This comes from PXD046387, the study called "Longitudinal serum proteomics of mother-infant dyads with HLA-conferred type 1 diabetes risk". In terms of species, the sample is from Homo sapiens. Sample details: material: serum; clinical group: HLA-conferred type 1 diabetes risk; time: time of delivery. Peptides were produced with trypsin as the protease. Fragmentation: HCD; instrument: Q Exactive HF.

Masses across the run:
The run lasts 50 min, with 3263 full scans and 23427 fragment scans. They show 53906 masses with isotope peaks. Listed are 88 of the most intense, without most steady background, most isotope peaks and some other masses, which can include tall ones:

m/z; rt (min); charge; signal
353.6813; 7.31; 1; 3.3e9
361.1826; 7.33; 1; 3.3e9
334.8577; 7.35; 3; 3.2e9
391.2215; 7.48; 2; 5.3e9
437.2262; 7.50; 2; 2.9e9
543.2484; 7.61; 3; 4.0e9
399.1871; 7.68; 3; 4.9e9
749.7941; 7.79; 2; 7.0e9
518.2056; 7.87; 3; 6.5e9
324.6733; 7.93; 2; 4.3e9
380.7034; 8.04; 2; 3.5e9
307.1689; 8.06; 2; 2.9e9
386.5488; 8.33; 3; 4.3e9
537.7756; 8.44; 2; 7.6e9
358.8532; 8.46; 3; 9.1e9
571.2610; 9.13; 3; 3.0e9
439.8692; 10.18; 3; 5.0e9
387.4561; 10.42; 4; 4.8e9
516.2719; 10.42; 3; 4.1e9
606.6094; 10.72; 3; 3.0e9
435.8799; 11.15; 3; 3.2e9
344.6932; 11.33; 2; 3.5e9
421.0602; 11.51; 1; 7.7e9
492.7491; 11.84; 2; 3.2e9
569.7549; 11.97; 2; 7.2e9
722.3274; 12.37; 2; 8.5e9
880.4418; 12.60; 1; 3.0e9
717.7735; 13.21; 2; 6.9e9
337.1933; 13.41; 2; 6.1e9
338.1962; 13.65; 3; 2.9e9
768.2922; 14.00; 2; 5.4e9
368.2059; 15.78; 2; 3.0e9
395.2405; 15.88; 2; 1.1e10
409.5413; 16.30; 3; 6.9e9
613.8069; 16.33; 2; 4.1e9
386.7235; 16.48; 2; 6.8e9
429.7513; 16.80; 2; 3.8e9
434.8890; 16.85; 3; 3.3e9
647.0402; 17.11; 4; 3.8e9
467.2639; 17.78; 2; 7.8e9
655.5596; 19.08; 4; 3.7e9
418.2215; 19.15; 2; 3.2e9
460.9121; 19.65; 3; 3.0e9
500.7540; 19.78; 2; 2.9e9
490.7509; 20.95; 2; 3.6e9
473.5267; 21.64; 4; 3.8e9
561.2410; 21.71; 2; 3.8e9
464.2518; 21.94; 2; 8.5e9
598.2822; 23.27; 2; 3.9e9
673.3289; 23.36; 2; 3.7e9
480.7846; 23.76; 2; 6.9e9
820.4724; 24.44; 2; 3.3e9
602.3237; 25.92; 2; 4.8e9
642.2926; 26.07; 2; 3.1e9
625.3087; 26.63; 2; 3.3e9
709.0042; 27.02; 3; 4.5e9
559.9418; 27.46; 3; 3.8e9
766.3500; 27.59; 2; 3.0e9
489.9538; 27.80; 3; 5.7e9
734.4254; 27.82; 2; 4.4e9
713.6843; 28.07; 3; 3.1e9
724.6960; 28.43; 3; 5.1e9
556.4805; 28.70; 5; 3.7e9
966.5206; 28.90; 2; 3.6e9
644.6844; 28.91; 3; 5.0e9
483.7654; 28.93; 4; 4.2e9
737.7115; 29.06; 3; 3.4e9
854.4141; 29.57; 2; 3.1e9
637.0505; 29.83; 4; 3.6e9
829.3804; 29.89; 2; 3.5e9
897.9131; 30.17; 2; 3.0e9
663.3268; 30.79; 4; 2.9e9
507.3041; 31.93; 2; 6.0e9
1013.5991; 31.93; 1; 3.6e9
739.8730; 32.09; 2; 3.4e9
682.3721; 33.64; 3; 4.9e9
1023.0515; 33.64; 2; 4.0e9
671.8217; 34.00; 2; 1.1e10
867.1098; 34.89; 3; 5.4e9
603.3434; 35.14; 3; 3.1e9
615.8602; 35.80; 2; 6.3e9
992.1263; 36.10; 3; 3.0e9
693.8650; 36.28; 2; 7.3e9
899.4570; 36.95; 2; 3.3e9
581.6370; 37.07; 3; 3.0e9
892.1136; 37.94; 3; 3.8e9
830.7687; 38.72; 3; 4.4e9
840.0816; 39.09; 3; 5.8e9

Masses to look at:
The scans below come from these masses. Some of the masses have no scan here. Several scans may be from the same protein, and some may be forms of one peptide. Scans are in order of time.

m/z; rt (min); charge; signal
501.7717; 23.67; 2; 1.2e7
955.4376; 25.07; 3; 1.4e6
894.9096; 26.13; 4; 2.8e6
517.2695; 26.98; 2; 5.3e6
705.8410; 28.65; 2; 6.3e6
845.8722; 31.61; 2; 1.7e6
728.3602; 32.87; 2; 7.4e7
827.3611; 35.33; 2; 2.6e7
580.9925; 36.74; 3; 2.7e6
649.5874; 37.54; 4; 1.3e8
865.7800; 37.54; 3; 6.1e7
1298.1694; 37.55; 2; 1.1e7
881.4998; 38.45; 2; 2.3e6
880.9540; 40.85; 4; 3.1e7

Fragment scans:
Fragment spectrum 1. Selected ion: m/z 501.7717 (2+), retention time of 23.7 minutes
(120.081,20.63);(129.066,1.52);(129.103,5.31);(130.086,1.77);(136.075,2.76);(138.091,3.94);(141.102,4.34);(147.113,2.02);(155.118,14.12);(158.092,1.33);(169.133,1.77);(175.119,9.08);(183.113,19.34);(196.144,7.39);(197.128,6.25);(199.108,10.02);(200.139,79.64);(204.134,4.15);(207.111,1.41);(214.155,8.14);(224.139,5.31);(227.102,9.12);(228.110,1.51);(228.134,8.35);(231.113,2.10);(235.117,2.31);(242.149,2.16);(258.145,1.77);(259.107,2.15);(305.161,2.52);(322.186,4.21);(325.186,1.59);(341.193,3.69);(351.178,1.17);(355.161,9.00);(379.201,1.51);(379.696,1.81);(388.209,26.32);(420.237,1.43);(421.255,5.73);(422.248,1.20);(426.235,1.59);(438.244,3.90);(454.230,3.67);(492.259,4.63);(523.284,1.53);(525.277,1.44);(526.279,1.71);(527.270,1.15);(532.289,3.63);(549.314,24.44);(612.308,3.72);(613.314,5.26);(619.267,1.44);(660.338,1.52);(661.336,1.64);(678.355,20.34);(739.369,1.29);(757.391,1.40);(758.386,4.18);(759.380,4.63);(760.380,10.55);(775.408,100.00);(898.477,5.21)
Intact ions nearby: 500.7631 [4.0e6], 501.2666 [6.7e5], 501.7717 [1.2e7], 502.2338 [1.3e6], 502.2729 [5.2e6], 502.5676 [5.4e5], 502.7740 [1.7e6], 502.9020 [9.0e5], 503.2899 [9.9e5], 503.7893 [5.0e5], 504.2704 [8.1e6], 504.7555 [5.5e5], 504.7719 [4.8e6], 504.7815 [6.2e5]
Labelled peaks: y1 at 175.119 | y2 at 322.186 | y3 at 421.255 | y4 at 549.314 | y5 at 678.355 | y6 at 775.408 | y6++ at 388.209 | b2 at 228.134 | b3 at 325.186 | b4 at 454.230 | y1-NH3 at 158.092 | y2-NH3 at 305.161 | y4-NH3 at 532.289 | y6-H2O at 757.391 | y6-NH3 at 758.386 | y6-H2O++ at 379.201 | y6-NH3++ at 379.696 | a2 at 200.139 | a4 at 426.235 | int PE-CO at 199.108 | int PE at 227.102 | int PEQ at 355.161 | F immonium at 120.081
Call: NLPEQVFR
ID confidence: very high, 99%
Next best: none found

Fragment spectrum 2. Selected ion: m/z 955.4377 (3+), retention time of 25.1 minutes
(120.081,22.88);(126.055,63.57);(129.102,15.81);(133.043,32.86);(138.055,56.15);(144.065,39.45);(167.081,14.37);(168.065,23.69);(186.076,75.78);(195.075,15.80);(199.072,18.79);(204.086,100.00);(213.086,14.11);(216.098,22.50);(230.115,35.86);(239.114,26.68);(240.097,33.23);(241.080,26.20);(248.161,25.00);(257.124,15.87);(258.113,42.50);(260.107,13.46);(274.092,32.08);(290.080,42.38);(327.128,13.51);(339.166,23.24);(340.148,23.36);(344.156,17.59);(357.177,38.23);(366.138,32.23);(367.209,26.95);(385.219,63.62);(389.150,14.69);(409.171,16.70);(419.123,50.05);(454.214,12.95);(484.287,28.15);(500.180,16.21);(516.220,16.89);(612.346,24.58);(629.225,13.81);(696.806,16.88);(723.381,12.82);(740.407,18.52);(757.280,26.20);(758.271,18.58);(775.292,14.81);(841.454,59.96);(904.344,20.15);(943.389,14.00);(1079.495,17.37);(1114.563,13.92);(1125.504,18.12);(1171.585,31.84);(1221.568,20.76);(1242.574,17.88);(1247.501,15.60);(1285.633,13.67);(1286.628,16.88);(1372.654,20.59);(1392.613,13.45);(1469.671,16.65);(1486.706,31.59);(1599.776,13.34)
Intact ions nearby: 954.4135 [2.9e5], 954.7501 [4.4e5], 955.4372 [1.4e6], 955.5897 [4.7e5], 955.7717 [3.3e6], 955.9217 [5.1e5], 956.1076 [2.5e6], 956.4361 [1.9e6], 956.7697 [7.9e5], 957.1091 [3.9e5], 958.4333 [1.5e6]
Labelled peaks: y2 at 248.161 | y3 at 385.219 | y4 at 484.287 | y5 at 612.346 | y6 at 740.407 | y7 at 841.454 | y9 at 1114.563 | y10 at 1171.585 | y11 at 1285.633 | y12 at 1372.654 | y13 at 1486.706 | y14 at 1599.776 | b3 at 357.177 | b6 at 775.292 | y1-H2O at 129.102 | y3-H2O at 367.209 | y6-NH3 at 723.381 | y13-NH3 at 1469.671 | b2-H2O at 240.097 | b2-NH3 at 241.080 | b3-H2O at 339.166 | b3-NH3 at 340.148 | b4-NH3 at 500.180 | b5-NH3 at 629.225 | b6-H2O at 757.280 | b6-NH3 at 758.271 | b7-H2O at 904.344 | b10-H2O at 1247.501 | a2 at 230.115 | int SQ at 216.098 | int HT at 239.114 | int QQ at 257.124 | int VC(cam) at 260.107 | int C(cam)E at 290.080 | int SQQ at 344.156 | int EVC(cam) at 389.150 | int C(cam)EE at 419.123 | F immonium at 120.081 | C(cam) immonium at 133.043 | y11 isotope at 1286.628
Call: QEVC(cam)EEFSQQLNSNGC(cam)ITQQVHTK
ID confidence: very high, 99%
Next best: none found

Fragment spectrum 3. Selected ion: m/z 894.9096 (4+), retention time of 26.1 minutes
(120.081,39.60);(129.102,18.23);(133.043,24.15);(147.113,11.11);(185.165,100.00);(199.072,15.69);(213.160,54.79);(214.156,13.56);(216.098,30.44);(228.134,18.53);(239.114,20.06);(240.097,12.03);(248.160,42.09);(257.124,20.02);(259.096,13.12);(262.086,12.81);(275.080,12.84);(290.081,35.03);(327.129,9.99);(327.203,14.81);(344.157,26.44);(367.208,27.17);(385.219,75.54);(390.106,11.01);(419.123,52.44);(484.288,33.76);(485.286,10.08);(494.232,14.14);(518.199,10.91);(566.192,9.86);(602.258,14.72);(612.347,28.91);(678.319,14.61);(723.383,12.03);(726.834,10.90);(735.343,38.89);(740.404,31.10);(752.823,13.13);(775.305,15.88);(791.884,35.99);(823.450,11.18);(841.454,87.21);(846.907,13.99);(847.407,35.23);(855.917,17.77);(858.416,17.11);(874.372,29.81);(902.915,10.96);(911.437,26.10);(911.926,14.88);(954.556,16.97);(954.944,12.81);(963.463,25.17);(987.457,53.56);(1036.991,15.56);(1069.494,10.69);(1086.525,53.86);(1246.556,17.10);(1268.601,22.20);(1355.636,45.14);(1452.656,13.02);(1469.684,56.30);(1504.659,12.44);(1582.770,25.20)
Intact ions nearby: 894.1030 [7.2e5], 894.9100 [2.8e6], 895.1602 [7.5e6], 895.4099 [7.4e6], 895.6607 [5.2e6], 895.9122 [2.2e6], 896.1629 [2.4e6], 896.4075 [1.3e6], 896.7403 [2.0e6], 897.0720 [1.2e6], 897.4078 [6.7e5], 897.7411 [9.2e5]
Compared with scan 2, the neutral mass is about 712.32 Da heavier. Shared peaks include that scan's y2, y3, y4, y5, y6 and y7.
Labelled peaks: y1 at 147.113 | y2 at 248.160 | y3 at 385.219 | y4 at 484.288 | y5 at 612.347 | y6 at 740.404 | y7 at 841.454 | y11 at 1268.601 | y12 at 1355.636 | y12++ at 678.319 | y13 at 1469.684 | y13++ at 735.343 | y14 at 1582.770 | y14++ at 791.884 | y15++ at 855.917 | y17++ at 963.463 | y18++ at 1036.991 | b2 at 213.160 | b3 at 327.203 | b5 at 602.258 | b7 at 858.416 | b8 at 987.457 | b8++ at 494.232 | b9 at 1086.525 | b10 at 1246.556 | b12++ at 752.823 | y1-H2O at 129.102 | y3-H2O at 367.208 | y6-NH3 at 723.383 | y7-H2O at 823.450 | y13-NH3 at 1452.656 | y13-NH3++ at 726.834 | y15-H2O++ at 846.907 | y15-NH3++ at 847.407 | y16-NH3++ at 911.437 | y17-NH3++ at 954.944 | b9-NH3 at 1069.494 | a2 at 185.165 | int SQ at 216.098 | int LN at 228.134 | int HT at 239.114 | int QQ at 257.124 | int C(cam)E-CO at 262.086 | int NC(cam) at 275.080 | int C(cam)E at 290.081 | int SQQ at 344.157 | int NC(cam)D at 390.106 | int C(cam)EE at 419.123 | int NC(cam)DK at 518.199 | int C(cam)EEF at 566.192 | F immonium at 120.081 | C(cam) immonium at 133.043
Call: VLNC(cam)DKQEVC(cam)EEFSQQLNSN(-nh3)GC(cam)ITQQVHTK
ID confidence: moderate, 70%
Next best: none found

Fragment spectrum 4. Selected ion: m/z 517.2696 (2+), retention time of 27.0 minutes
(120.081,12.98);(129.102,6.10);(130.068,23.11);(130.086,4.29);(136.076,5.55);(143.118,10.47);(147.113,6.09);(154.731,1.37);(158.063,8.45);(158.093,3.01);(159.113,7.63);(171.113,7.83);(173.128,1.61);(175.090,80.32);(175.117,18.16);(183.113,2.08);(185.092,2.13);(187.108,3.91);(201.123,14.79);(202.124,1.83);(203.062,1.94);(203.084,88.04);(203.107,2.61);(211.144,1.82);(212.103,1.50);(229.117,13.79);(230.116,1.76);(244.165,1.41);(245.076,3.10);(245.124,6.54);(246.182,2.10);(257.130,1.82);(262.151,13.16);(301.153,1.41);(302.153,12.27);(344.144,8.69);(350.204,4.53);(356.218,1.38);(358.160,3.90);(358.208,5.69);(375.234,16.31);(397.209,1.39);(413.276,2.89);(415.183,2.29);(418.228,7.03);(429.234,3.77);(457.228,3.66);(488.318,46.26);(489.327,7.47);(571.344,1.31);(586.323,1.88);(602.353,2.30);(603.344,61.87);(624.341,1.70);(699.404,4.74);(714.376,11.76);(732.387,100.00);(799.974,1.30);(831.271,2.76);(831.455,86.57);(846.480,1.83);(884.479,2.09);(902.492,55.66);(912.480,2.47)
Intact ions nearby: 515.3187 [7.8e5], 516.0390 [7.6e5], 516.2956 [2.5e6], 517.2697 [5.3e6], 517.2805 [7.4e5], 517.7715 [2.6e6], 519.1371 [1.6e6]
Labelled peaks: y1 at 175.117 | y2 at 262.151 | y3 at 375.234 | y4 at 488.318 | y5 at 603.344 | y6 at 732.387 | y7 at 831.455 | y8 at 902.492 | b2 at 203.084 | b3 at 302.153 | y1-NH3 at 158.093 | y2-NH3 at 245.124 | y3-NH3 at 358.208 | y5-NH3 at 586.323 | y6-H2O at 714.376 | y8-H2O at 884.479 | a2 at 175.090 | int AV-CO at 143.118 | int AV at 171.113 | int IS-CO at 173.128 | int IS-H2O at 183.113 | int IS at 201.123 | int VE at 229.117 | int ED at 245.076 | int VED at 344.144 | int EDI at 358.160 | int AVED at 415.183 | int DIIS at 429.234 | int VEDI at 457.228 | int IS isotope at 202.124
Call: MAVEDIISR
ID confidence: very high, 99%
Next best: none found

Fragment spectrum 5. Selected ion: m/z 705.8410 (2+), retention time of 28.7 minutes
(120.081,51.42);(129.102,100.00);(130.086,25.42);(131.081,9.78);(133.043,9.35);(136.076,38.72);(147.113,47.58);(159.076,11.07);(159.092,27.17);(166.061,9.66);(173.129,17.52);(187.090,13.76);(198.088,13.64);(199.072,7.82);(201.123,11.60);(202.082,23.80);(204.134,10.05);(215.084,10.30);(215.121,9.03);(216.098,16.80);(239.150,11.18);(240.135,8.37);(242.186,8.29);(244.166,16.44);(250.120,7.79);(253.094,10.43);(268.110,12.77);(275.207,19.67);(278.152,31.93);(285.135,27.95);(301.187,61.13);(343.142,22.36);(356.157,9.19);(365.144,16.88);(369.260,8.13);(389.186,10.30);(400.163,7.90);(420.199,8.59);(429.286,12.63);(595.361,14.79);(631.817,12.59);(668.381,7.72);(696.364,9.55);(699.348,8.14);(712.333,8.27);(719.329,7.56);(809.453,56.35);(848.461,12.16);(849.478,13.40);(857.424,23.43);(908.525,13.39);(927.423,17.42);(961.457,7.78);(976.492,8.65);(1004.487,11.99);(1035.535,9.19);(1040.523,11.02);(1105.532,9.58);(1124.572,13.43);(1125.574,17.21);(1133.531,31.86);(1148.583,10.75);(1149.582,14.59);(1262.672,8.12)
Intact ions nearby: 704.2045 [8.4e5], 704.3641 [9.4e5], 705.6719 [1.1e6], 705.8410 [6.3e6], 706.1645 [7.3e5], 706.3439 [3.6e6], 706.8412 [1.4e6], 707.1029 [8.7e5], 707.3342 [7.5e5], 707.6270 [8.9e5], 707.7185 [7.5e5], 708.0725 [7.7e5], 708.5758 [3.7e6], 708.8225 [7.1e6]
Labelled peaks: -
Call: no confident match

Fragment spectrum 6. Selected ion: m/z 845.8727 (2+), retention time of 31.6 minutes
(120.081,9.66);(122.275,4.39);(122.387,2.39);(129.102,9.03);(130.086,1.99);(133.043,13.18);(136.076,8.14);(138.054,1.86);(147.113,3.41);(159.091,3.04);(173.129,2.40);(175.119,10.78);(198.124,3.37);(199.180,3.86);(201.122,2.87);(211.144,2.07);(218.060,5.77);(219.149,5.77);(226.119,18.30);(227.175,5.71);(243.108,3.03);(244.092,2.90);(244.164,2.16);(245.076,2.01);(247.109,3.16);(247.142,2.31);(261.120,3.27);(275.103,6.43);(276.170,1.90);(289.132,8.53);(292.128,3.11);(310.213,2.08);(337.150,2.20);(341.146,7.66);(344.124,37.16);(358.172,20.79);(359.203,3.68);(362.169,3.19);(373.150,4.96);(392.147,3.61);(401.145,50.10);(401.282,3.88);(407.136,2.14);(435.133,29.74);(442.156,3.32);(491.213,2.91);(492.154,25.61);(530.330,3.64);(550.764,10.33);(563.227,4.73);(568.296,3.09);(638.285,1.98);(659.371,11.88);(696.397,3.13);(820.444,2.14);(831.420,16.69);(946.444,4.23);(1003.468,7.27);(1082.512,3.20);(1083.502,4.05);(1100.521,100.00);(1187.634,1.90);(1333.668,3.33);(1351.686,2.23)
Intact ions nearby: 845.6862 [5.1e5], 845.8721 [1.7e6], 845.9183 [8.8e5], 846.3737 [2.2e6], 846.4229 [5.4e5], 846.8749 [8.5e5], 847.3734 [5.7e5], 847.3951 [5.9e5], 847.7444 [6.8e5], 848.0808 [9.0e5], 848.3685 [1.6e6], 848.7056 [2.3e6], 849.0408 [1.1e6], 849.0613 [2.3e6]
Labelled peaks: y1 at 175.119 | y3 at 401.282 | y4 at 530.330 | y5 at 659.371 | y7 at 831.420 | y8 at 946.444 | y9 at 1003.468 | y10 at 1100.521 | y10++ at 550.764 | b2 at 275.103 | b3 at 435.133 | b4 at 492.154 | y10-H2O at 1082.512 | y10-NH3 at 1083.502 | a2 at 247.109 | a3 at 407.136 | int LL-CO at 199.180 | int C(cam)G at 218.060 | int LL at 227.175 | int DE at 245.076 | int PGDGD at 442.156 | C(cam) immonium at 133.043 | Y immonium at 136.076
Call: (pyro)-EYC(cam)GVPGDGDEELLR
ID confidence: moderate, 75%
Next best: none found

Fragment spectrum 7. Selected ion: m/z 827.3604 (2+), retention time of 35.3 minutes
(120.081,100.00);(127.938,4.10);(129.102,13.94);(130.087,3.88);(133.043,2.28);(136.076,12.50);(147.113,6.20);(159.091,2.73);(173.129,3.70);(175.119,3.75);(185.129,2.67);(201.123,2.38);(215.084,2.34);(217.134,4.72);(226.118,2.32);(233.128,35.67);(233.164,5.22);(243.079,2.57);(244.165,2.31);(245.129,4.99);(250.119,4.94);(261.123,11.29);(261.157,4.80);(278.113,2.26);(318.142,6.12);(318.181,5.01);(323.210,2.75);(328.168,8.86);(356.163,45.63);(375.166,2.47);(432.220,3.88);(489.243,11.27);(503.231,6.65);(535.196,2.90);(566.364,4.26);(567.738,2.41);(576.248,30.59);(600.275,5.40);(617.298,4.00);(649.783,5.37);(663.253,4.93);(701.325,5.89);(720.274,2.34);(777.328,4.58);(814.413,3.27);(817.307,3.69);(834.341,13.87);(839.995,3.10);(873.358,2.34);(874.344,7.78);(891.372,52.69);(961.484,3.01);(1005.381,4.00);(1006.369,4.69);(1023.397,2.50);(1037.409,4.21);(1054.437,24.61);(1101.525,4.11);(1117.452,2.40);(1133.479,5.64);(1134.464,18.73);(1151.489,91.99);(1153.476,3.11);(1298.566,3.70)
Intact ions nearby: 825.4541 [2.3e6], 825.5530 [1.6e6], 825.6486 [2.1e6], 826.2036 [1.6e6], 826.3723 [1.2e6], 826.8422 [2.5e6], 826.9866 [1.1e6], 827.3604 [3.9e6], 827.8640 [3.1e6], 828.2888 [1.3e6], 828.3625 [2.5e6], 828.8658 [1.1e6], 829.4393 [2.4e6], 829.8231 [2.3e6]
Labelled peaks: y1 at 147.113 | y2 at 261.157 | y3 at 318.181 | y4 at 432.220 | y5 at 489.243 | y6 at 617.298 | y7 at 777.328 | y8 at 834.341 | y9 at 891.372 | y10 at 1054.437 | y11 at 1151.489 | y11++ at 576.248 | y12 at 1298.566 | y12++ at 649.783 | b2 at 243.079 | b3 at 356.163 | b4 at 503.231 | b9 at 1037.409 | y1-H2O at 129.102 | y1-NH3 at 130.087 | y9-NH3 at 874.344 | y11-NH3 at 1134.464 | y11-NH3++ at 567.738 | a2 at 215.084 | a3 at 328.168 | int FP-CO at 217.134 | int PY-CO at 233.128 | int FP at 245.129 | int PY at 261.123 | int YGG at 278.113 | int PYGG at 375.166 | int PYGGC(cam) at 535.196 | int PYGGC(cam)Q at 663.253 | F immonium at 120.081 | C(cam) immonium at 133.043 | Y immonium at 136.076
Call: C(pyrocam)VLFPYGGC(cam)QGNGNK
ID confidence: moderate, 75%
Next best: none found

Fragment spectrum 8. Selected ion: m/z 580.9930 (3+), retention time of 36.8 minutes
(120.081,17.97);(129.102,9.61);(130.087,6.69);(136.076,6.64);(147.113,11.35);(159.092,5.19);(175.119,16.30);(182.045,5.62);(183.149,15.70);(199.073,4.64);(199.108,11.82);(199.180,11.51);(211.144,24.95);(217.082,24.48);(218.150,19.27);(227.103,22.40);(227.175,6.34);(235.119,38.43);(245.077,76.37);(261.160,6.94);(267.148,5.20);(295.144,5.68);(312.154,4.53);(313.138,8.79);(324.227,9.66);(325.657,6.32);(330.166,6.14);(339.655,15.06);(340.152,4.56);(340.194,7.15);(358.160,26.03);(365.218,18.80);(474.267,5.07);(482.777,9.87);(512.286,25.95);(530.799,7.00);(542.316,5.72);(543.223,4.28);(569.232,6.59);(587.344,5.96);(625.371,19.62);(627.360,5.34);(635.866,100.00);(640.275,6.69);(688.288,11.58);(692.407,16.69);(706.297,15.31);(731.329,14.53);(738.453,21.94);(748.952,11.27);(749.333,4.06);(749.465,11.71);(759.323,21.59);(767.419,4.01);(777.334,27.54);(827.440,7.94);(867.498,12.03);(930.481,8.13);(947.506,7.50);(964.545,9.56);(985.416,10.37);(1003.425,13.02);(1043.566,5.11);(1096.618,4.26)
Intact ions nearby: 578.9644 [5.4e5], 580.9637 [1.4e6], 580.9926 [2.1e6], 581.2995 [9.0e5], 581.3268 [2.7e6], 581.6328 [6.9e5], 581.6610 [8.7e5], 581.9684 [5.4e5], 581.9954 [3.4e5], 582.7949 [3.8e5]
Labelled peaks: y1 at 175.119 | y4 at 542.316 | y7 at 947.506 | y8++ at 530.799 | y9++ at 587.344 | y10++ at 635.866 | y11++ at 692.407 | y12++ at 748.952 | b2 at 245.077 | b3 at 358.160 | y6-NH3 at 767.419 | y7-NH3 at 930.481 | y8-NH3 at 1043.566 | y10-NH3++ at 627.360 | b3-H2O at 340.152 | a2 at 217.082 | a3 at 330.166 | int LIP at 324.227 | Y immonium at 136.076
Call: N(deam)ELIPLIYLENPRR
ID confidence: very high, 98%
Next best: none found

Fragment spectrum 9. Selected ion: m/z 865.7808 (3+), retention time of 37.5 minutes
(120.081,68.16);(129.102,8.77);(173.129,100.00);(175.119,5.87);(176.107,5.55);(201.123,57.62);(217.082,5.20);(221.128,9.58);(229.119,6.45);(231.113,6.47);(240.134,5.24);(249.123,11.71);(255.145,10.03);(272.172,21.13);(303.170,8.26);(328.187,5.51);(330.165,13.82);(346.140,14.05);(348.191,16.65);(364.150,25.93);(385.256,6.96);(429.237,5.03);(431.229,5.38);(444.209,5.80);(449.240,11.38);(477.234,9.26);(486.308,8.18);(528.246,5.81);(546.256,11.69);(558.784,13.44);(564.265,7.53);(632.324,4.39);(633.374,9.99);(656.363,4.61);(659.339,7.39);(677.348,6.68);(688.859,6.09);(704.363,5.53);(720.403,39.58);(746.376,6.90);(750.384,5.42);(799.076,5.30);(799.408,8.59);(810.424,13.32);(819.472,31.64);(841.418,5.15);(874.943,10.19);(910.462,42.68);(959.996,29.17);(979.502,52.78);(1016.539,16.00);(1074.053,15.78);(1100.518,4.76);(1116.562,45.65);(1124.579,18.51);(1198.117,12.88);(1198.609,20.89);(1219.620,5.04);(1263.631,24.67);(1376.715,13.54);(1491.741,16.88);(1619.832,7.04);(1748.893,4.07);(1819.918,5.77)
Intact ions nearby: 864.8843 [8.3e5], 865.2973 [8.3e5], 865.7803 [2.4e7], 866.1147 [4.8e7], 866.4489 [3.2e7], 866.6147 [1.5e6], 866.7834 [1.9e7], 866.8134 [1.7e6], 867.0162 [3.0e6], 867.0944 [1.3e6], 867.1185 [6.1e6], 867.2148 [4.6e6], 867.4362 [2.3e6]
Labelled peaks: y1 at 175.119 | y2 at 272.172 | y3 at 385.256 | y4 at 486.308 | y5 at 633.374 | y6 at 720.403 | y7 at 819.472 | y8 at 979.502 | y9 at 1116.562 | y9++ at 558.784 | y10 at 1263.631 | y10++ at 632.324 | y11 at 1376.715 | y11++ at 688.859 | y12 at 1491.741 | y12++ at 746.376 | y13 at 1619.832 | y13++ at 810.424 | y14 at 1748.893 | y14++ at 874.943 | y15 at 1819.918 | y15++ at 910.462 | y16++ at 959.996 | y17++ at 1016.539 | y18++ at 1074.053 | y19++ at 1124.579 | y20++ at 1198.117 | y20+++ at 799.076 | b2 at 201.123 | b3 at 348.191 | b4 at 449.240 | b5 at 564.265 | b6 at 677.348 | b11 at 1219.620 | y2-NH3 at 255.145 | b4-H2O at 431.229 | b5-H2O at 546.256 | b6-H2O at 659.339 | a2 at 173.129 | int TD at 217.082 | int FT-CO at 221.128 | int DL at 229.119 | int FT-H2O at 231.113 | int FT at 249.123 | int DLV at 328.187 | int TDL at 330.165 | int FTD-H2O at 346.140 | int FTD at 364.150 | int TDLV at 429.237 | int AEKD at 444.209 | int LFTD at 477.234 | F immonium at 120.081 | y20+++ isotope at 799.408 | y20++ isotope at 1198.609
Call: SLFTDLVAEKDLFHC(cam)VSFTLPR
ID confidence: very high, 99%
Next best: none found

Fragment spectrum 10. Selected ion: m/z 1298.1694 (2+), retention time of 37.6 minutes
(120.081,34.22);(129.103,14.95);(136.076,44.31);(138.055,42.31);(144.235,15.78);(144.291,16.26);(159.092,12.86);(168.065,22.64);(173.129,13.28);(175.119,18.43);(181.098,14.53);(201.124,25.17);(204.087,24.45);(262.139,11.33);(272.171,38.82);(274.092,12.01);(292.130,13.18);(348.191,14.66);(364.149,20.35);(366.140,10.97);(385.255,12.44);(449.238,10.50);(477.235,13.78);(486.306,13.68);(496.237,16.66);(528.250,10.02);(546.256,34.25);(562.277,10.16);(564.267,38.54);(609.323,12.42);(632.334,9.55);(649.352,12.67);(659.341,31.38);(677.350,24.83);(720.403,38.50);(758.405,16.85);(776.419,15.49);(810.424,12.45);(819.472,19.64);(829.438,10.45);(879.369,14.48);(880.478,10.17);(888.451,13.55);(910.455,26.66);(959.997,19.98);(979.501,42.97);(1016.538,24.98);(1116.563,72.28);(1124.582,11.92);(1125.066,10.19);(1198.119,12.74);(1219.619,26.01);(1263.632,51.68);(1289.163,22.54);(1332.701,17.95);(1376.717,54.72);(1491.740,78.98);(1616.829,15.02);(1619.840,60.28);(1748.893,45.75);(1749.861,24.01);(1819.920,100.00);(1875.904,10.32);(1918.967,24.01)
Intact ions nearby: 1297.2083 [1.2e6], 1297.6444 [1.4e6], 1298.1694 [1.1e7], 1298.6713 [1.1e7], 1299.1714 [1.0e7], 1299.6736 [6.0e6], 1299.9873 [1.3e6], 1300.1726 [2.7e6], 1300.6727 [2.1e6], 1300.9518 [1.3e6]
The same neutral mass as scan 9, at another charge and at about the same time. Recurring here: scan 9's y13++, y14, y15, y15++, y16++, y17++, y19++ and y20++.
Labelled peaks: y1 at 175.119 | y2 at 272.171 | y3 at 385.255 | y4 at 486.306 | y6 at 720.403 | y7 at 819.472 | y8 at 979.501 | y9 at 1116.563 | y10 at 1263.632 | y11 at 1376.717 | y12 at 1491.740 | y13 at 1619.840 | y13++ at 810.424 | y14 at 1748.893 | y15 at 1819.920 | y15++ at 910.455 | y16 at 1918.967 | y16++ at 959.997 | y17++ at 1016.538 | y19++ at 1124.582 | y20++ at 1198.119 | b2 at 201.124 | b3 at 348.191 | b4 at 449.238 | b5 at 564.267 | b6 at 677.350 | b7 at 776.419 | b11 at 1219.619 | b12 at 1332.701 | b14 at 1616.829 | b5-H2O at 546.256 | b6-H2O at 659.341 | b7-H2O at 758.405 | b8-H2O at 829.438 | a2 at 173.129 | a6 at 649.352 | p-H2O++ at 1289.163 | int FTD at 364.149 | int LFTD at 477.235 | F immonium at 120.081
Call: SLFTDLVAEKDLFHC(cam)VSFTLPR
ID confidence: very high, 99%
Next best: none found

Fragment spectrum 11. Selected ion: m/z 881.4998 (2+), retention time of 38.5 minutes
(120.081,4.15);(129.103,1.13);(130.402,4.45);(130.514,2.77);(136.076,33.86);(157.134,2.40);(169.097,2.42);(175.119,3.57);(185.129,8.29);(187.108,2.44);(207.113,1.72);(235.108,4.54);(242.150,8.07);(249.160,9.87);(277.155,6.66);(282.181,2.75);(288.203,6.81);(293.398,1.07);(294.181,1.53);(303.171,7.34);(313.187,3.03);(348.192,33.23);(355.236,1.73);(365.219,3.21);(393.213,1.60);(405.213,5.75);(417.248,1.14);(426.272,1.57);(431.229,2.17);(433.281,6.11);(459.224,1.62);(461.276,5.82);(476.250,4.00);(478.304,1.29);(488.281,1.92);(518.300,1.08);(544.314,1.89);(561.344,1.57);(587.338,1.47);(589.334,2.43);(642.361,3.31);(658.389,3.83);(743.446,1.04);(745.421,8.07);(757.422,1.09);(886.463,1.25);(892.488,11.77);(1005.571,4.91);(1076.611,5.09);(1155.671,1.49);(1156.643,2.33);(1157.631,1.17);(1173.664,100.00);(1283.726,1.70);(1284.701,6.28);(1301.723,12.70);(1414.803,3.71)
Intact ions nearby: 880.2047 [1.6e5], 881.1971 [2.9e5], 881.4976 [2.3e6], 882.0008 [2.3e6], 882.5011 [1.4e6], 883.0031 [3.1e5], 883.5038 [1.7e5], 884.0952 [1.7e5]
Labelled peaks: y1 at 175.119 | y2 at 288.203 | y3 at 417.248 | y4 at 488.281 | y6 at 658.389 | y7 at 745.421 | y8 at 892.488 | y9 at 1005.571 | y10 at 1076.611 | y11 at 1173.664 | y11++ at 587.338 | y12 at 1301.723 | y13 at 1414.803 | b2 at 185.129 | b3 at 348.192 | b4 at 461.276 | b5 at 589.334 | b7 at 757.422 | y11-NH3 at 1156.643 | y12-NH3 at 1284.701 | y12-H2O++ at 642.361 | a2 at 157.134 | a4 at 433.281 | a5 at 561.344 | int PA at 169.097 | int AY-CO at 207.113 | int AY at 235.108 | int LQ at 242.150 | int YL-CO at 249.160 | int YL at 277.155 | int PAL at 282.181 | int YLQ at 405.213 | int AYLQ at 476.250 | F immonium at 120.081 | Y immonium at 136.076
Call: LAYLQPALFSGLAELR
ID confidence: very high, 99%
Next best: none found

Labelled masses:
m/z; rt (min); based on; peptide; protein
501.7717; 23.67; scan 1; NLPEQVFR; IGFALS
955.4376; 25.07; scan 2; QEVC(cam)EEFSQQLNSNGC(cam)ITQQVHTK; PZP
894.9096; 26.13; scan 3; VLNC(cam)DKQEVC(cam)EEFSQQLNSN(-nh3)GC(cam)ITQQVHTK (uncertain); PZP, if the peptide is right
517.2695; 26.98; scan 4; MAVEDIISR; C8A
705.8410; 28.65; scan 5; unassigned; -
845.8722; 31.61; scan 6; (pyro)-EYC(cam)GVPGDGDEELLR (uncertain); AMBP, if the peptide is right
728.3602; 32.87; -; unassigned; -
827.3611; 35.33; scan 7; C(pyrocam)VLFPYGGC(cam)QGNGNK (uncertain); AMBP, if the peptide is right
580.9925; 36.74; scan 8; N(deam)ELIPLIYLENPRR; PZP
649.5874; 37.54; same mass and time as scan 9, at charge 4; SLFTDLVAEKDLFHC(cam)VSFTLPR; PZP
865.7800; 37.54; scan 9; SLFTDLVAEKDLFHC(cam)VSFTLPR; PZP
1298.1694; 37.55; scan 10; SLFTDLVAEKDLFHC(cam)VSFTLPR; PZP
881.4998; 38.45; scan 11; LAYLQPALFSGLAELR; IGFALS
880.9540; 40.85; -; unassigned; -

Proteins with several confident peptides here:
- Scans 1 and 11: 2 peptides of Insulin-like growth factor-binding protein complex acid labile subunit (IGFALS, P35858). These scans cover residues 206-221 and 376-383 of its 605 residues.
- Scans 2, 8, 9 and 10: 3 peptides of Pregnancy zone protein (PZP, P20742). These scans cover residues 71-92, 158-171 and 280-303 of its 1482 residues. Scan 3 may belong here too.